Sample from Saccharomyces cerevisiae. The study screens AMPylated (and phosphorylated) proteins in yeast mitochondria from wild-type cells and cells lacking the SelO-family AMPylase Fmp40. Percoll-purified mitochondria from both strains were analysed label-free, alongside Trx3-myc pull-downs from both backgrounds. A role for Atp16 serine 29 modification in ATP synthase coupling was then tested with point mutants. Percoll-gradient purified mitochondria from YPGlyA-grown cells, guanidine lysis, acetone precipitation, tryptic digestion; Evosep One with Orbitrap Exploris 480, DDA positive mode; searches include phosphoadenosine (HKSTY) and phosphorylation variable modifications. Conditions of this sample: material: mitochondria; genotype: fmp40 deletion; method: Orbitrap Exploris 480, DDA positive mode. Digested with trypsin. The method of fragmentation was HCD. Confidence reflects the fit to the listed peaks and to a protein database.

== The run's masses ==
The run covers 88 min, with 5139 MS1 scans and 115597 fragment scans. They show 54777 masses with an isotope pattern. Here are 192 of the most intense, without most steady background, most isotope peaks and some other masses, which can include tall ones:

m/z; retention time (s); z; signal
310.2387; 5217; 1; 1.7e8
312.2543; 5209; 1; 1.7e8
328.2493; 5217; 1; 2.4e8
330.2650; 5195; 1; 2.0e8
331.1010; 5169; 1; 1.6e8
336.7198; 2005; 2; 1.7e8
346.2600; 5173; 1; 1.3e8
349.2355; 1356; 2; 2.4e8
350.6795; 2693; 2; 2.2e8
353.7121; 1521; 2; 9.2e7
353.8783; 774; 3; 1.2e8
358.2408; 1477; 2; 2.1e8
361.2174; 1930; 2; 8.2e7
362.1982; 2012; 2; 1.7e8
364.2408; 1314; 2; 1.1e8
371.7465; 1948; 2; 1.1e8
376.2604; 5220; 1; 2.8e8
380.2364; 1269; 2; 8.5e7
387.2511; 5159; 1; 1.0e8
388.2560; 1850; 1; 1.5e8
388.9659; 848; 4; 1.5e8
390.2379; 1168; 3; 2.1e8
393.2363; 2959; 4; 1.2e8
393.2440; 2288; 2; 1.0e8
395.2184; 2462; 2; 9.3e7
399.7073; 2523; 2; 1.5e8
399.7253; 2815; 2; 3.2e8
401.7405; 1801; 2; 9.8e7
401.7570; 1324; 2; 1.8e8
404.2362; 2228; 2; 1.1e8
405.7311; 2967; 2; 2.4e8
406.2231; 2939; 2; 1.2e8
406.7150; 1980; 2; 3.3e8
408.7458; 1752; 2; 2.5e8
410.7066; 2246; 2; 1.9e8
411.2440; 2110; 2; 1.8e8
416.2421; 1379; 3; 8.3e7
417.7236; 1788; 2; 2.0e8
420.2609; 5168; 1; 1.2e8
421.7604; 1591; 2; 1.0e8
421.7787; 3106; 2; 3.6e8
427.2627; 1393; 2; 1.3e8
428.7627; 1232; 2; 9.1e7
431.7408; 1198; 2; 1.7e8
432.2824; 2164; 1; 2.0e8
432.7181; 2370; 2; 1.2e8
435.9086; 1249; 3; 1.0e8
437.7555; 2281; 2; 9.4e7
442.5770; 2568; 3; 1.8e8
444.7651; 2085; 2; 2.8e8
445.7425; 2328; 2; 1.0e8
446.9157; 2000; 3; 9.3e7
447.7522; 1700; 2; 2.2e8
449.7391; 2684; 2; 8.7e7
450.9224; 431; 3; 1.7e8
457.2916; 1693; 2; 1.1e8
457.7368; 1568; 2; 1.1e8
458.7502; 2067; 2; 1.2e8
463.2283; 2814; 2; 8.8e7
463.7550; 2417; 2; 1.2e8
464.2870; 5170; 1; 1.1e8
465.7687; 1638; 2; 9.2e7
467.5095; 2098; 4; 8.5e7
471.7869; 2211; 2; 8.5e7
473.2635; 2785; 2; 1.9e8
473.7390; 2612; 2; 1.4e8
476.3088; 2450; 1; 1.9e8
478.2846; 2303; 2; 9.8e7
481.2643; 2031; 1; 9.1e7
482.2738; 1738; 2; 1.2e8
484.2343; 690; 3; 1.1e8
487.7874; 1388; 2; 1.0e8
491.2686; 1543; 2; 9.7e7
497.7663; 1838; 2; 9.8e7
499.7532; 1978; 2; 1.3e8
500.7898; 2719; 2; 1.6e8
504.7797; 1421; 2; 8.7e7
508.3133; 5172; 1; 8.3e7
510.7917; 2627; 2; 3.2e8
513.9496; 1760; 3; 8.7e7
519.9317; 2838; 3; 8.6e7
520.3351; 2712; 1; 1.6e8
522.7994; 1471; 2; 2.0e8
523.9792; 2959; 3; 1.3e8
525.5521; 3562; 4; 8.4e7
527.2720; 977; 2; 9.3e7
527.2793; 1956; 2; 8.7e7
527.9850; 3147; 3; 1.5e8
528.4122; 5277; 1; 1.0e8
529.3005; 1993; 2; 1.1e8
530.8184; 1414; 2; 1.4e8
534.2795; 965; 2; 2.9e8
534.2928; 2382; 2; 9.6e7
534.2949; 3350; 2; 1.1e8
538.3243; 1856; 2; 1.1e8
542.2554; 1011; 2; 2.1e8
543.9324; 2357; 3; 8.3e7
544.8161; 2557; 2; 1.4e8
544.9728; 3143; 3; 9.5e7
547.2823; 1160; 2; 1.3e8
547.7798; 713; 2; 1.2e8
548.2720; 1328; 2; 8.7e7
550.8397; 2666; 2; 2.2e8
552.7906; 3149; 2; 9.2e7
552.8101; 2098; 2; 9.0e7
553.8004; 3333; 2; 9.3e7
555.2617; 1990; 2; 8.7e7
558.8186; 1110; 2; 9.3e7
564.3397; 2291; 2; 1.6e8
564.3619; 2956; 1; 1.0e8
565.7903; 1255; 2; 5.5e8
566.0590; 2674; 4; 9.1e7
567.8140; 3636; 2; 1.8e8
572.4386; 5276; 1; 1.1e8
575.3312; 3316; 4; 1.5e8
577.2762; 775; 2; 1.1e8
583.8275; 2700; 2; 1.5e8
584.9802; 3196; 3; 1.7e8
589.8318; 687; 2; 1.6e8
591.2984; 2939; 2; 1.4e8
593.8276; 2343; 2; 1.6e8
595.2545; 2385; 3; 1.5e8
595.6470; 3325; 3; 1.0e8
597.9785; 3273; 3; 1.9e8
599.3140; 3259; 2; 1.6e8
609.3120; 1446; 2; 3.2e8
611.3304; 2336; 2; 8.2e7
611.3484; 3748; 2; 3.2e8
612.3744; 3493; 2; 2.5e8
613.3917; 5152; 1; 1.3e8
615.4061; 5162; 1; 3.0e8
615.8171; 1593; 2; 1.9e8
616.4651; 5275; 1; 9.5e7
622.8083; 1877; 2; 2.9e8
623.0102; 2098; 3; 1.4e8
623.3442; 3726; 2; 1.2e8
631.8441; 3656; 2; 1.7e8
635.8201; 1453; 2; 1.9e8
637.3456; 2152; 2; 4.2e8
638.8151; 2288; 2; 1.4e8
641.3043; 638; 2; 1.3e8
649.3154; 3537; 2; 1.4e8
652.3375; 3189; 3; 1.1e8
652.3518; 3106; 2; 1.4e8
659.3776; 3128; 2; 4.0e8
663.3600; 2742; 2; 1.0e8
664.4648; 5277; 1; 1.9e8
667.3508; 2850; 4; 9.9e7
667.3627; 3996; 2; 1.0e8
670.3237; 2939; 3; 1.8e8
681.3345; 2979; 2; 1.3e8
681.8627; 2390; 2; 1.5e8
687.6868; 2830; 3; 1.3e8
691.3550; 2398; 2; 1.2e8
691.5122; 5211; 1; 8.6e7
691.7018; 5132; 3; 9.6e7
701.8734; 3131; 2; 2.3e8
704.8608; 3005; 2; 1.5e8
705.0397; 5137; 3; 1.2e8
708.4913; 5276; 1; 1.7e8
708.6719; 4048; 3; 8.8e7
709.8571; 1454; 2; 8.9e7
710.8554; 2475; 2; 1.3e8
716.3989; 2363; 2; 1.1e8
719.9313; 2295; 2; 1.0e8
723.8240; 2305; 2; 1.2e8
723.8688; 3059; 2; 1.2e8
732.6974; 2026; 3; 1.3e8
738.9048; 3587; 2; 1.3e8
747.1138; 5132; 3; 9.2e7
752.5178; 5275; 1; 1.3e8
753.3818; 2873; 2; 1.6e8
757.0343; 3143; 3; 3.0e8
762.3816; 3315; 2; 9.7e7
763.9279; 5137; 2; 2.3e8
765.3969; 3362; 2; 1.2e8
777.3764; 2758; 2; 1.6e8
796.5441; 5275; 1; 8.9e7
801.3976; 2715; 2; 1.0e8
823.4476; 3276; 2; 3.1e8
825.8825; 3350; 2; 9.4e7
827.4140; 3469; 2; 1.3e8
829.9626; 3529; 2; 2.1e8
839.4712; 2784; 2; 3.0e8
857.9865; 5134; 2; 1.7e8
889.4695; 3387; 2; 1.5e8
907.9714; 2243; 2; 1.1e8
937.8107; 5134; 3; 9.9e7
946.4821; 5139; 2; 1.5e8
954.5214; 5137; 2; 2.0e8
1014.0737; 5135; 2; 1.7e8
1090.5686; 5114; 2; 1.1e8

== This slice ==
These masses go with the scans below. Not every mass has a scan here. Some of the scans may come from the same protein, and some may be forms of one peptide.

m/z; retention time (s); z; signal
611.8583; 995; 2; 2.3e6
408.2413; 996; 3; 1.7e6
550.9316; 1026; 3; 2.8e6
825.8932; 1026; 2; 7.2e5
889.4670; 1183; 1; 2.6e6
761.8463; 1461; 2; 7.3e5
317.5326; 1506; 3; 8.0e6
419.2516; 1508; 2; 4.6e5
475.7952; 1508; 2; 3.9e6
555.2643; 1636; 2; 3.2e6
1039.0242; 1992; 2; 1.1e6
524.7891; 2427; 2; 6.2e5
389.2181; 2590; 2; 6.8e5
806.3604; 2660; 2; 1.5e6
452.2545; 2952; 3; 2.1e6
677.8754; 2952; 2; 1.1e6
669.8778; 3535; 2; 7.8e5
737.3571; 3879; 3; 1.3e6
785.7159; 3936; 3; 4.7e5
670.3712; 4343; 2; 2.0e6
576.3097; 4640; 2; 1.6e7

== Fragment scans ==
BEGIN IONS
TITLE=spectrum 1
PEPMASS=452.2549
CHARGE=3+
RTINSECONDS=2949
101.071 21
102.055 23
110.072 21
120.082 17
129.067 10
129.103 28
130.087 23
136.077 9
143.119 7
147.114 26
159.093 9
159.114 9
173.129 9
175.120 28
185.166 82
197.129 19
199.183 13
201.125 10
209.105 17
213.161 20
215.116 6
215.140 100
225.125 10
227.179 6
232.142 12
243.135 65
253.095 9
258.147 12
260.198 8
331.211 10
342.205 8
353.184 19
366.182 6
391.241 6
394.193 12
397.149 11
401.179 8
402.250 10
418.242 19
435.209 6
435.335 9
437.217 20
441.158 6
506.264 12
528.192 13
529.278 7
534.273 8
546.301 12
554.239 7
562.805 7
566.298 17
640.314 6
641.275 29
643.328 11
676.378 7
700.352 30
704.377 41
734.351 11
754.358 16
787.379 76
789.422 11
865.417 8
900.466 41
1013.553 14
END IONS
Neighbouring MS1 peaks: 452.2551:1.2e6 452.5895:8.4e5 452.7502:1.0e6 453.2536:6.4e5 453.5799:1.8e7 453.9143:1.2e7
Plausible peptides:
- VLEILSGHDMIK [99%]
Ion assignments:
immonium E 102.06
immonium H 110.07
y1-H2O 129.10
y1-NH3 130.09
y1 147.11
a2 185.17
b2 213.16
int(LSG) 258.15
y2 260.20
b3 342.21
y3 391.24
y7 2+ 394.19
int(SGHD) 397.15
int(GHDM) 441.16
y4 506.26
y10-H2O 2+ 562.81
y5 643.33
y6 700.35
y7 787.38
y8 900.47
y9 1013.55
Probable second peptide in the scan: SLHDLLEQSVGR (3+, m/z 451.91): y1 175.12, b2 201.13, y2 232.14, y3 331.21, y4 418.24, y5 546.30, b5 566.30

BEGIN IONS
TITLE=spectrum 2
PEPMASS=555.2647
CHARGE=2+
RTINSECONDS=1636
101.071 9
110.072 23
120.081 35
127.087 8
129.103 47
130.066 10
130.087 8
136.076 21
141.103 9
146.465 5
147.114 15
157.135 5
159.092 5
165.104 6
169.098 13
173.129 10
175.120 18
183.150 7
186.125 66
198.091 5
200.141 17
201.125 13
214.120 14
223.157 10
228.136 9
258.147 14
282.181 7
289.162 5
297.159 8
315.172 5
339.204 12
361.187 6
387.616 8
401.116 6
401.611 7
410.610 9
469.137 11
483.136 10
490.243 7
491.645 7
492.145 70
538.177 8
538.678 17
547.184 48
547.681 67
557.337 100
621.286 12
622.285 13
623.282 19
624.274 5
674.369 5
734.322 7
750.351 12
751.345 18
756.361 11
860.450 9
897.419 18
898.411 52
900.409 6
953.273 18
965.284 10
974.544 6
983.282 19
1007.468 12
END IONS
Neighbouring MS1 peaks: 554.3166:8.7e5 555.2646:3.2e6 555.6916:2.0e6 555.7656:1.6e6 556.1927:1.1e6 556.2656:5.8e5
Plausible peptides:
- NVFQMNSNR [99%]
Ion assignments:
immonium Q 101.07
immonium F 120.08
y1 175.12
a2 186.13
b2 214.12
y2 289.16
b3 361.19
y4 490.24
y5 621.29
b6 734.32

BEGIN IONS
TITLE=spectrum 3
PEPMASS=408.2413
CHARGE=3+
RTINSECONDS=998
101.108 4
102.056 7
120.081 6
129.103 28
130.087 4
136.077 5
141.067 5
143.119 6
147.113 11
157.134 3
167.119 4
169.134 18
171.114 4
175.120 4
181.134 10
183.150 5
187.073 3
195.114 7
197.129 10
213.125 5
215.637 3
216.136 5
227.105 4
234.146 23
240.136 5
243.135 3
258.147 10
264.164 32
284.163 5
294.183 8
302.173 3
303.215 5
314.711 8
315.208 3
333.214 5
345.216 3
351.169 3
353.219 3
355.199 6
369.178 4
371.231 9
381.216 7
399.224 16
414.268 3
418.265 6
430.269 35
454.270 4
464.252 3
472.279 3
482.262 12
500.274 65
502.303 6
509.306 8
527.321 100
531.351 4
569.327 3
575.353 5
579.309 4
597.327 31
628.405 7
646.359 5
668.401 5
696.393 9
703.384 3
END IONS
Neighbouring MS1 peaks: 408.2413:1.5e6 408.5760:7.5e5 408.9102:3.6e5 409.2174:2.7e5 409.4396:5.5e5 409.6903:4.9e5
Plausible peptides:
- KELEPVPPVSK [99%]
Ion assignments:
a1 101.11
immonium E 102.06
y1-H2O 129.10
y1-NH3 130.09
y1 147.11
int(PP-CO) 167.12
int(PV-CO) 169.13
int(PP) 195.11
int(PV) 197.13
y4 2+ 215.64
y2-H2O 216.14
int(EP) 227.11
y2 234.15
b2-H2O 240.14
int(EL) 243.14
b2 258.15
y5 2+ 264.16
int(PVS) 284.16
int(PVP) 294.18
y3 333.21
b3-H2O 353.22
b3 371.23
int(PPVS) 381.22
y4 430.27
a4 472.28
b4-H2O 482.26
b4 500.27
y5-H2O 509.31
y5 527.32
b5 597.33
a6 668.40
b6 696.39

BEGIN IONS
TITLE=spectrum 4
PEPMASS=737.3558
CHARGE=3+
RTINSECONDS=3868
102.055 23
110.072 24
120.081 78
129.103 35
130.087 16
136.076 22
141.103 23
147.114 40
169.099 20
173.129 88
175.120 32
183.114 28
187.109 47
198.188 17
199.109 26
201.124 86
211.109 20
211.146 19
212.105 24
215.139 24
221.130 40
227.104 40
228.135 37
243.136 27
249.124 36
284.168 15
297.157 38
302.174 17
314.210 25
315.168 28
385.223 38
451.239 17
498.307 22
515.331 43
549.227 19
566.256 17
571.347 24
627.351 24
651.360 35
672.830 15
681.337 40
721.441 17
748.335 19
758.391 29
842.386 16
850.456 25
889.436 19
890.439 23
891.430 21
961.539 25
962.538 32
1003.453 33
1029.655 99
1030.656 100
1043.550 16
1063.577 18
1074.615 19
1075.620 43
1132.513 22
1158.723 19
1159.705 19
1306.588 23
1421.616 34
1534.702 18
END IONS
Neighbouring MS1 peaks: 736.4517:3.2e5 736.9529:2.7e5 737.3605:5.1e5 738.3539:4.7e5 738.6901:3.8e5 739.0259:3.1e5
Plausible peptides:
- INSITFLDSSENMMEITHK [99%]
Ion assignments:
immonium E 102.06
immonium H 110.07
immonium F 120.08
y1-H2O 129.10
y1-NH3 130.09
y1 147.11
b2-NH3 211.11
b2 228.14
y2 284.17
b3-H2O 297.16
int(SIT) 302.17
b3 315.17
y3 385.22
y4 498.31
y5 627.35
y6 758.39
y7 889.44
y9 1132.51
y11 1306.59
y12 1421.62
y13 1534.70

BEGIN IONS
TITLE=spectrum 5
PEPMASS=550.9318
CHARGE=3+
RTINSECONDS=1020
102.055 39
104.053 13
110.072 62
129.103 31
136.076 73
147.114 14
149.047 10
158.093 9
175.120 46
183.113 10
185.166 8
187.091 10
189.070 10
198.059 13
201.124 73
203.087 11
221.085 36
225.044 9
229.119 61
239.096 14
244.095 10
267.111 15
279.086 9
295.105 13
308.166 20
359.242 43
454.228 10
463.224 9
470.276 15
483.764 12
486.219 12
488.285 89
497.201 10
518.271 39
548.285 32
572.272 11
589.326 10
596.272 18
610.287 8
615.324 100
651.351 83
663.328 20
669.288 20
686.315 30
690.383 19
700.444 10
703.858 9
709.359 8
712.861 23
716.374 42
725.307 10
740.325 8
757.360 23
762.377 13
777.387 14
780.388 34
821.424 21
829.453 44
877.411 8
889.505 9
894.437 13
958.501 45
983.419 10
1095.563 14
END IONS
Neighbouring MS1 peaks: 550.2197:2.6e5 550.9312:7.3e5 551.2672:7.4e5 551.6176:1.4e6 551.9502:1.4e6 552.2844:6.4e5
Plausible peptides:
- KQEEGNANEYEALR [99%]
Ion assignments:
immonium E 102.06
immonium Y 136.08
y1-NH3 158.09
y1 175.12
y3 359.24
y4-H2O 470.28
y4 488.29
b5 572.27
y5 651.35
b6-NH3 669.29
b6 686.32
b7-NH3 740.33
b7 757.36
y6-H2O 762.38
y6 780.39
y7-NH3 877.41
y7 894.44
b9-NH3 983.42
Probable second peptide in the scan: VEVTEHELTPSQQR (3+, m/z 551.62): b2 229.12, y4 518.27, y5 615.32, y6 716.37, y7 829.45, y8 958.50, y9 1095.56

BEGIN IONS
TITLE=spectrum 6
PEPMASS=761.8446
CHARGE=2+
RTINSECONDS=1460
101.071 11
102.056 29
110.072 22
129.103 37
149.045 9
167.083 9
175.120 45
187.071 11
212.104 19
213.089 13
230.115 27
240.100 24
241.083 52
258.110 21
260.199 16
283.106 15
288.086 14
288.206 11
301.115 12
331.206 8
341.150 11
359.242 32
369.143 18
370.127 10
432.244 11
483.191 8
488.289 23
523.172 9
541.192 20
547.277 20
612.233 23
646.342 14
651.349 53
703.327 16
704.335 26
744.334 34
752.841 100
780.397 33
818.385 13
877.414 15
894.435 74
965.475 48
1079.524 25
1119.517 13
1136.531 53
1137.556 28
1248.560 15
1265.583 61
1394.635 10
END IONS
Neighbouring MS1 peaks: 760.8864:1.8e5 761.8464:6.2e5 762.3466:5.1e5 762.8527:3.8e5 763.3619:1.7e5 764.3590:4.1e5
Against scan 5, this peptide measures about 128.10 Da lighter. Recurring here: that scan's y1, y3, y4, y5, y6 and y7.
Plausible peptides:
- QEEGNANEYEALR [99%]
Ion assignments:
a1 101.07
immonium E 102.06
y1 175.12
int(EG) 187.07
a2 230.12
b2-H2O 240.10
b2-NH3 241.08
b2 258.11
int(EGN-H2O) 283.11
y2 288.21
int(EGN) 301.12
y3 359.24
b3-H2O 369.14
b3-NH3 370.13
y4 488.29
b5-NH3 541.19
b6-NH3 612.23
y5 651.35
prec-H2O 2+ 752.84
y6 780.40
y7-NH3 877.41
y7 894.44
y8 965.48
y9 1079.52
y10-NH3 1119.52
y10 1136.53
y11-NH3 1248.56
y11 1265.58
y12 1394.64

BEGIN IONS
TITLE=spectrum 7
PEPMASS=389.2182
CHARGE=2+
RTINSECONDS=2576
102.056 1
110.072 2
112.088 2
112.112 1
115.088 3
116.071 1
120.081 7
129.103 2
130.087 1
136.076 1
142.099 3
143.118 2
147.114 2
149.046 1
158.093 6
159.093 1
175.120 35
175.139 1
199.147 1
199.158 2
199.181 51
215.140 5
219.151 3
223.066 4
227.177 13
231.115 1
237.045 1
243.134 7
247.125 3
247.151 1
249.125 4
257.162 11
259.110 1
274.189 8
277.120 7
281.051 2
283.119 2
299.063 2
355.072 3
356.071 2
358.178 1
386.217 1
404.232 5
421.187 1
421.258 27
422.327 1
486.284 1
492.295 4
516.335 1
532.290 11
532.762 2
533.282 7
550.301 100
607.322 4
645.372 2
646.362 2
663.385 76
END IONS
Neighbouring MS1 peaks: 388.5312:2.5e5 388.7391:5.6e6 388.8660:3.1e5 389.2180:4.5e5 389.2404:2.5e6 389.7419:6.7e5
Plausible peptides: not identified

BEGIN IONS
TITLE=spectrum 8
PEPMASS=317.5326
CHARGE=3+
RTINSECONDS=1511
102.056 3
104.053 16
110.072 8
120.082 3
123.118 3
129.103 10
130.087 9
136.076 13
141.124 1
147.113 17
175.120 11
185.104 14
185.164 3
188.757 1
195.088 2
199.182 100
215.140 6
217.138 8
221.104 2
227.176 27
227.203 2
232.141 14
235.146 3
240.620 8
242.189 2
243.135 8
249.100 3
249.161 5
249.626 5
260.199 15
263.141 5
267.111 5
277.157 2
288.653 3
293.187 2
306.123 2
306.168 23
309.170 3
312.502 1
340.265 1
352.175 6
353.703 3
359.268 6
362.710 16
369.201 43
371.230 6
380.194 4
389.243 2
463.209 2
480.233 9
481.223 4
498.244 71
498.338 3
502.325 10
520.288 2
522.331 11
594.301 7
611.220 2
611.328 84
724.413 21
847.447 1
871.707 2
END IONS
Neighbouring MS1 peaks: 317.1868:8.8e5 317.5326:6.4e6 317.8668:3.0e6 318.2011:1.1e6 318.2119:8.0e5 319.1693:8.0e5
Plausible peptides:
- IILLEHGR [99%]
Ion assignments:
immonium E 102.06
immonium H 110.07
y1 175.12
y3 2+ 185.10
int(HG) 195.09
a2 199.18
int(LE-CO) 215.14
b2 227.18
y2 232.14
y4-H2O 2+ 240.62
int(LE) 243.14
int(EH-H2O) 249.10
y4 2+ 249.63
int(EH) 267.11
y5 2+ 306.17
b3 340.27
y3-NH3 352.18
y6-H2O 2+ 353.70
y6 2+ 362.71
y3 369.20
int(LEH) 380.19
y4-H2O 480.23
y4 498.24
y5-NH3 594.30
y5 611.33
y6 724.41

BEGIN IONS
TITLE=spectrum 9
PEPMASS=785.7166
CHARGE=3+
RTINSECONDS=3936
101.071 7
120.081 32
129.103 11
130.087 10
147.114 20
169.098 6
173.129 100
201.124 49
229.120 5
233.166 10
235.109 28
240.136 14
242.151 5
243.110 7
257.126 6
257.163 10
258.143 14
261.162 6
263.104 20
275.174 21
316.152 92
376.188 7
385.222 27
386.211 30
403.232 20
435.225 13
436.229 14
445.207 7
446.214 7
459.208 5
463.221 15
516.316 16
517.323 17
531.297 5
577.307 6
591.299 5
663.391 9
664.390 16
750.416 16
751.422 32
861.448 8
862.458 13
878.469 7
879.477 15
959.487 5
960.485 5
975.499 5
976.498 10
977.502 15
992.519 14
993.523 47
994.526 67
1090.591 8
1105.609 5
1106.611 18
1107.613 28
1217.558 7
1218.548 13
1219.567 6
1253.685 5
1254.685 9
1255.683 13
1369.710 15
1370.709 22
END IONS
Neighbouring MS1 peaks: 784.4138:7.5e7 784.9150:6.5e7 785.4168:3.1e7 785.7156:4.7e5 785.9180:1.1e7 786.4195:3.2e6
Plausible peptides: no reliable match

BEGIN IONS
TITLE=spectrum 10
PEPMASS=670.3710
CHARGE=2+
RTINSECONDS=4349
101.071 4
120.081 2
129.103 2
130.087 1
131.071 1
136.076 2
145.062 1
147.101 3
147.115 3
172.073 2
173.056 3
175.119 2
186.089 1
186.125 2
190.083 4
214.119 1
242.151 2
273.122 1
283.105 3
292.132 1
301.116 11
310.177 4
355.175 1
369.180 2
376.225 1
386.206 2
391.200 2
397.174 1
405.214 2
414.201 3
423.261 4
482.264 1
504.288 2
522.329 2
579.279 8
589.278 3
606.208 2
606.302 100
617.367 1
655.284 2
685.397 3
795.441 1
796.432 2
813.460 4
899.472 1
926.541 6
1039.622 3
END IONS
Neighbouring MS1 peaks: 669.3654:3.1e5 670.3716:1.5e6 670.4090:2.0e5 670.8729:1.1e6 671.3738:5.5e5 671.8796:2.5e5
Plausible peptides:
- N[Deamidated]GQLIQYVLYK [98%]
Ion assignments:
immonium Q 101.07
y1-H2O 129.10
y1-NH3 130.09
immonium Y 136.08
a2 145.06
y1 147.12
b2 173.06
a3 273.12
b3-H2O 283.11
b3 301.12
y2 310.18
int(YVL) 376.23
a4 386.21
int(QYV) 391.20
b4-NH3 397.17
int(IQY) 405.21
b4 414.20
y3 423.26
int(IQYV) 504.29
y4 522.33
y5 685.40
y6-NH3 796.43
y6 813.46
b8-H2O 899.47
y7 926.54
y8 1039.62

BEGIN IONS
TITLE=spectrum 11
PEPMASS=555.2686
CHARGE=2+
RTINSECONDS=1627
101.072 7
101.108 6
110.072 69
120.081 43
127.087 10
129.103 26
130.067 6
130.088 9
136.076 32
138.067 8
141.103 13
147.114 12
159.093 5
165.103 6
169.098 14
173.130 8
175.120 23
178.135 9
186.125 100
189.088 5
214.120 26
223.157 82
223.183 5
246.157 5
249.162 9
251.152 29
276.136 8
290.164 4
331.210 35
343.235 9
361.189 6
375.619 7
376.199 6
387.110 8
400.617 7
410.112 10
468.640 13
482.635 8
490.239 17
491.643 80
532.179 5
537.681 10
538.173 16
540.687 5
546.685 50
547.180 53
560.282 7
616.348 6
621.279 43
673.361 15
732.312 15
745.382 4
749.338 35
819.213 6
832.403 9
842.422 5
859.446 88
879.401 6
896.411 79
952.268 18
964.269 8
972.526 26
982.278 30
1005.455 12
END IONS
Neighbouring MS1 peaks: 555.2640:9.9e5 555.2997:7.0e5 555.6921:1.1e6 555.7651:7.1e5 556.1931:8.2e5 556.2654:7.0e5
Same precursor as scan 2 and at about the same time. Recurring here: that scan's b2, b3, y1, y4 and y5.
Plausible peptides:
- NVFQMNSNR [90%]
Ion assignments:
immonium Q 101.07
immonium F 120.08
y1 175.12
a2 186.13
b2 214.12
b3 361.19
y3 376.20
y4 490.24
y5 621.28
y6-NH3 732.31
y6 749.34
y7 896.41
Probable second peptide in the scan: HIWINDGVR (2+, m/z 555.30): b2 251.15, y3 331.21, y5 560.28, y6 673.36, y7 859.45, y8 972.53

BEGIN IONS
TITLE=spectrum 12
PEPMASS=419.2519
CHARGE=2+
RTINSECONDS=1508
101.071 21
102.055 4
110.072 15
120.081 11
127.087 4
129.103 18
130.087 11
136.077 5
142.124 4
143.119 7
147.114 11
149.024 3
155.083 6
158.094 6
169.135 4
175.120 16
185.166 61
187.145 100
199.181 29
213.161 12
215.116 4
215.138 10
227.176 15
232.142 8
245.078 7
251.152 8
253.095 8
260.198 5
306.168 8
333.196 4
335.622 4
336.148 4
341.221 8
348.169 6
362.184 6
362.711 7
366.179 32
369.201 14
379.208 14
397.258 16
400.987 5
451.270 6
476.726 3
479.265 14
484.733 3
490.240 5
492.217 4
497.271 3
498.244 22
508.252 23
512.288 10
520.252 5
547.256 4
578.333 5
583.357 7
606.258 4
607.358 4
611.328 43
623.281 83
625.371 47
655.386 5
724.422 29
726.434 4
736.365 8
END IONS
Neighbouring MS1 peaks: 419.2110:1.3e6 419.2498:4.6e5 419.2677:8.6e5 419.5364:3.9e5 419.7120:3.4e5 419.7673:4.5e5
Compared with scan 8, the neutral mass is about 113.09 Da lighter. The two peak together, so the shorter may have broken off the longer in the ion source. Recurring here: that scan's b2, y1, y2, y3, y4, y5, y5 2+ and y6 2+.
Plausible peptides:
- ILLEHGR [99%]
Ion assignments:
immonium E 102.06
immonium H 110.07
y1-NH3 158.09
y1 175.12
a2 199.18
y2-NH3 215.12
b2 227.18
y2 232.14
y5 2+ 306.17
y6 2+ 362.71
y3 369.20
y4 498.24
y5 611.33

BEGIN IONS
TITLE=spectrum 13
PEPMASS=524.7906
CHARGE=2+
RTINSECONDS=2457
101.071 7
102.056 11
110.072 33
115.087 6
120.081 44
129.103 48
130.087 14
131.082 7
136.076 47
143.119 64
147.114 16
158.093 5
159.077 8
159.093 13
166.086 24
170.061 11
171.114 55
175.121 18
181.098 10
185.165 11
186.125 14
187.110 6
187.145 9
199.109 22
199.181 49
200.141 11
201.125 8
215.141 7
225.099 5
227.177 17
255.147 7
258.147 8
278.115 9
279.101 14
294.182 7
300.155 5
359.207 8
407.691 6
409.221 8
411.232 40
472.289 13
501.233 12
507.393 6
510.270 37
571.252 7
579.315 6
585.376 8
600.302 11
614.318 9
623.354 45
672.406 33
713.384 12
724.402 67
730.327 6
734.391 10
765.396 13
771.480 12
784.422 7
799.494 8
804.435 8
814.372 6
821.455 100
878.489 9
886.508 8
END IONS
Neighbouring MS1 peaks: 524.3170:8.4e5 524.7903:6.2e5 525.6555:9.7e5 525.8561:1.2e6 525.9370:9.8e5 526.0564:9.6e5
Plausible peptides: unidentified

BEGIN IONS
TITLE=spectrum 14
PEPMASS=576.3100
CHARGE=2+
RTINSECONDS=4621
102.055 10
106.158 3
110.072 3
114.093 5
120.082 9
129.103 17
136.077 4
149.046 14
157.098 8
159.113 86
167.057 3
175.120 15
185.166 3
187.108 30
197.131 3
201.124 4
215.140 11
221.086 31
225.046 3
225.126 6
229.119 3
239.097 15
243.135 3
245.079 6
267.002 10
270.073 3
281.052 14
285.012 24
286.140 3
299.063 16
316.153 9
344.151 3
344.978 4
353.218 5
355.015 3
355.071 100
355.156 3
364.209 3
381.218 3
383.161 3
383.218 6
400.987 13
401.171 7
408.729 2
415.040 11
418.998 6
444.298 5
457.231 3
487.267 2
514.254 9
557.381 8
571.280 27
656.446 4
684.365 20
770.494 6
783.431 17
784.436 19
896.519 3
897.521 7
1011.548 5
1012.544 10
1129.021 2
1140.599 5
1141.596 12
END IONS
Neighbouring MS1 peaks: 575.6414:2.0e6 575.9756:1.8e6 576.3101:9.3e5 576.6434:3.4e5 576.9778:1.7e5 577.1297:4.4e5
Plausible peptides:
- IEDVGAVSHPK [90%]
Ion assignments:
immonium E 102.06
immonium H 110.07
y1-H2O 129.10
a2 215.14
b2-H2O 225.13
b2 243.14
b4 457.23
b5 514.25
b7 684.37

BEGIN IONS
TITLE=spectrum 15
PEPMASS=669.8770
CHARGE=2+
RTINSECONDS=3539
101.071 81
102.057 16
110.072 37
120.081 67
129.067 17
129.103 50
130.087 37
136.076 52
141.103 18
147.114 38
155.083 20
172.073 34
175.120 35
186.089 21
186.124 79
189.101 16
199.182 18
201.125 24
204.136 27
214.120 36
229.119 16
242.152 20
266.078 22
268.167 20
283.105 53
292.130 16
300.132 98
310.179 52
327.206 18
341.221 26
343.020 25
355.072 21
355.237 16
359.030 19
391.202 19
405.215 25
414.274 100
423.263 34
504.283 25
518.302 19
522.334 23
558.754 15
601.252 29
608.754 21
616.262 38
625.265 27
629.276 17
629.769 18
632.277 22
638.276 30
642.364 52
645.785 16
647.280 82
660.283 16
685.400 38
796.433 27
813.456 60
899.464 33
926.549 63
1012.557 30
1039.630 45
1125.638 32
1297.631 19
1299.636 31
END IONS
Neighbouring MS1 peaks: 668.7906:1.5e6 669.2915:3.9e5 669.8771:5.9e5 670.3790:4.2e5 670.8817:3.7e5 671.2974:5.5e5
Compared with scan 10, the neutral mass is about 0.99 Da lighter. Recurring here: that scan's y1, y2, y3, y4, y5, y6, y7 and y8. Moved by the same mass: scan 10's b2 to 172.07, b3 to 300.13.
Plausible peptides:
- NGQLIQYVLYK [99%]
Ion assignments:
immonium Q 101.07
y1-H2O 129.10
y1-NH3 130.09
immonium Y 136.08
y1 147.11
b2 172.07
b3-NH3 283.11
b3 300.13
y2 310.18
int(QLI) 355.24
int(QYV) 391.20
int(IQY) 405.22
y3 423.26
int(IQYV) 504.28
int(LIQY) 518.30
y4 522.33
y5 685.40
y6-NH3 796.43
y6 813.46
b8-NH3 899.46
y7 926.55
b9-NH3 1012.56
y8 1039.63

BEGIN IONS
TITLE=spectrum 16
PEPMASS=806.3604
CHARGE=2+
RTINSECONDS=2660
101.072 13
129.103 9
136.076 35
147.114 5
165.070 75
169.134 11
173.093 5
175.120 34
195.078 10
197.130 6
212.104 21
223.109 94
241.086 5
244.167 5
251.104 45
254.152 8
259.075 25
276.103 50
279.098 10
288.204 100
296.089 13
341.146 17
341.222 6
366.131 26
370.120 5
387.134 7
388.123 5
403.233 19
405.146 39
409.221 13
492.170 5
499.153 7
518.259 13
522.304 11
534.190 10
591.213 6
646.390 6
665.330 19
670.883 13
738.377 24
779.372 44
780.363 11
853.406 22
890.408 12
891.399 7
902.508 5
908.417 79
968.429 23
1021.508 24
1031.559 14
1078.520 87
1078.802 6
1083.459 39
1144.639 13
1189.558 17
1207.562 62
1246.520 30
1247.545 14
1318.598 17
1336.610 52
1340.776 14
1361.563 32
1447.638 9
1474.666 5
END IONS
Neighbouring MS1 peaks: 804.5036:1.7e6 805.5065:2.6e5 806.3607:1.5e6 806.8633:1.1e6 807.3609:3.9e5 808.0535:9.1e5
Plausible peptides:
- M[Oxidation]QEEGIENFDDIR [90%]
Ion assignments:
immonium Q 101.07
y1 175.12
b2-CH4SO 212.10
b2-NH3 259.08
b2 276.10
y2 288.20
b3-CH4SO 341.15
b3-H2O 387.13
b3-NH3 388.12
y3 403.23
b3 405.15
y4 518.26
b4 534.19
b5 591.21
y5 665.33
y6 779.37
y7-H2O 890.41
y7 908.42
y8 1021.51
y9 1078.52
y10-H2O 1189.56
y10 1207.56
y11-H2O 1318.60
y11 1336.61
y12-NH3 1447.64
Probable second peptide in the scan: SYDYDDDSEISFR (2+, m/z 806.33): b2 251.10, b3 366.13, y3 409.22, y4 522.30, y6 738.38, y7 853.41, y9 1083.46, y11 1361.56

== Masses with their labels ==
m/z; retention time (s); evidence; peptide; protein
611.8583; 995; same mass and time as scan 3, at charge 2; KELEPVPPVSK; OMS1
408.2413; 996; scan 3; KELEPVPPVSK; OMS1
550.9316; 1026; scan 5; KQEEGNANEYEALR; OMS1
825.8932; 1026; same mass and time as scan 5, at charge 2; KQEEGNANEYEALR; OMS1
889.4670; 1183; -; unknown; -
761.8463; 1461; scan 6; QEEGNANEYEALR; OMS1
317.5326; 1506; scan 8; IILLEHGR; OMS1
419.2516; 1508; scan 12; ILLEHGR; OMS1
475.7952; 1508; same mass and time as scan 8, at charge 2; IILLEHGR; OMS1
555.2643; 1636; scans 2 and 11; NVFQMNSNR; OMS1
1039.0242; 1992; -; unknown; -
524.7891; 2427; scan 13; unknown; -
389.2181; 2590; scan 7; unknown; -
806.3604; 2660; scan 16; M[Oxidation]QEEGIENFDDIR; OMS1
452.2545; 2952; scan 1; VLEILSGHDMIK; AIM39
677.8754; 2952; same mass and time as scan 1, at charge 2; VLEILSGHDMIK; AIM39
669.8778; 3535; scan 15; NGQLIQYVLYK; AIM39
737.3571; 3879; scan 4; INSITFLDSSENMMEITHK; OMS1
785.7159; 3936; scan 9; unknown; -
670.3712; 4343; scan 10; N[Deamidated]GQLIQYVLYK; AIM39
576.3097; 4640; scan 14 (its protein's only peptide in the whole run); IEDVGAVSHPK; STE11 (rests on one peptide)

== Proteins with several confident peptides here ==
- Scans 1, 10 and 15: 2 peptides of Altered inheritance of mitochondria protein 39, mitochondrial (AIM39, Q08223). These scans cover residues 219-230 and 379-389 of its 395 residues.
- Scans 2, 3, 4, 5, 6, 8, 11, 12 and 16: 8 peptides of Methyltransferase OMS1, mitochondrial (OMS1, Q06668). These scans cover residues 55-63, 140-153, 175-187, 264-282, 357-364 and 460-470 of its 471 residues.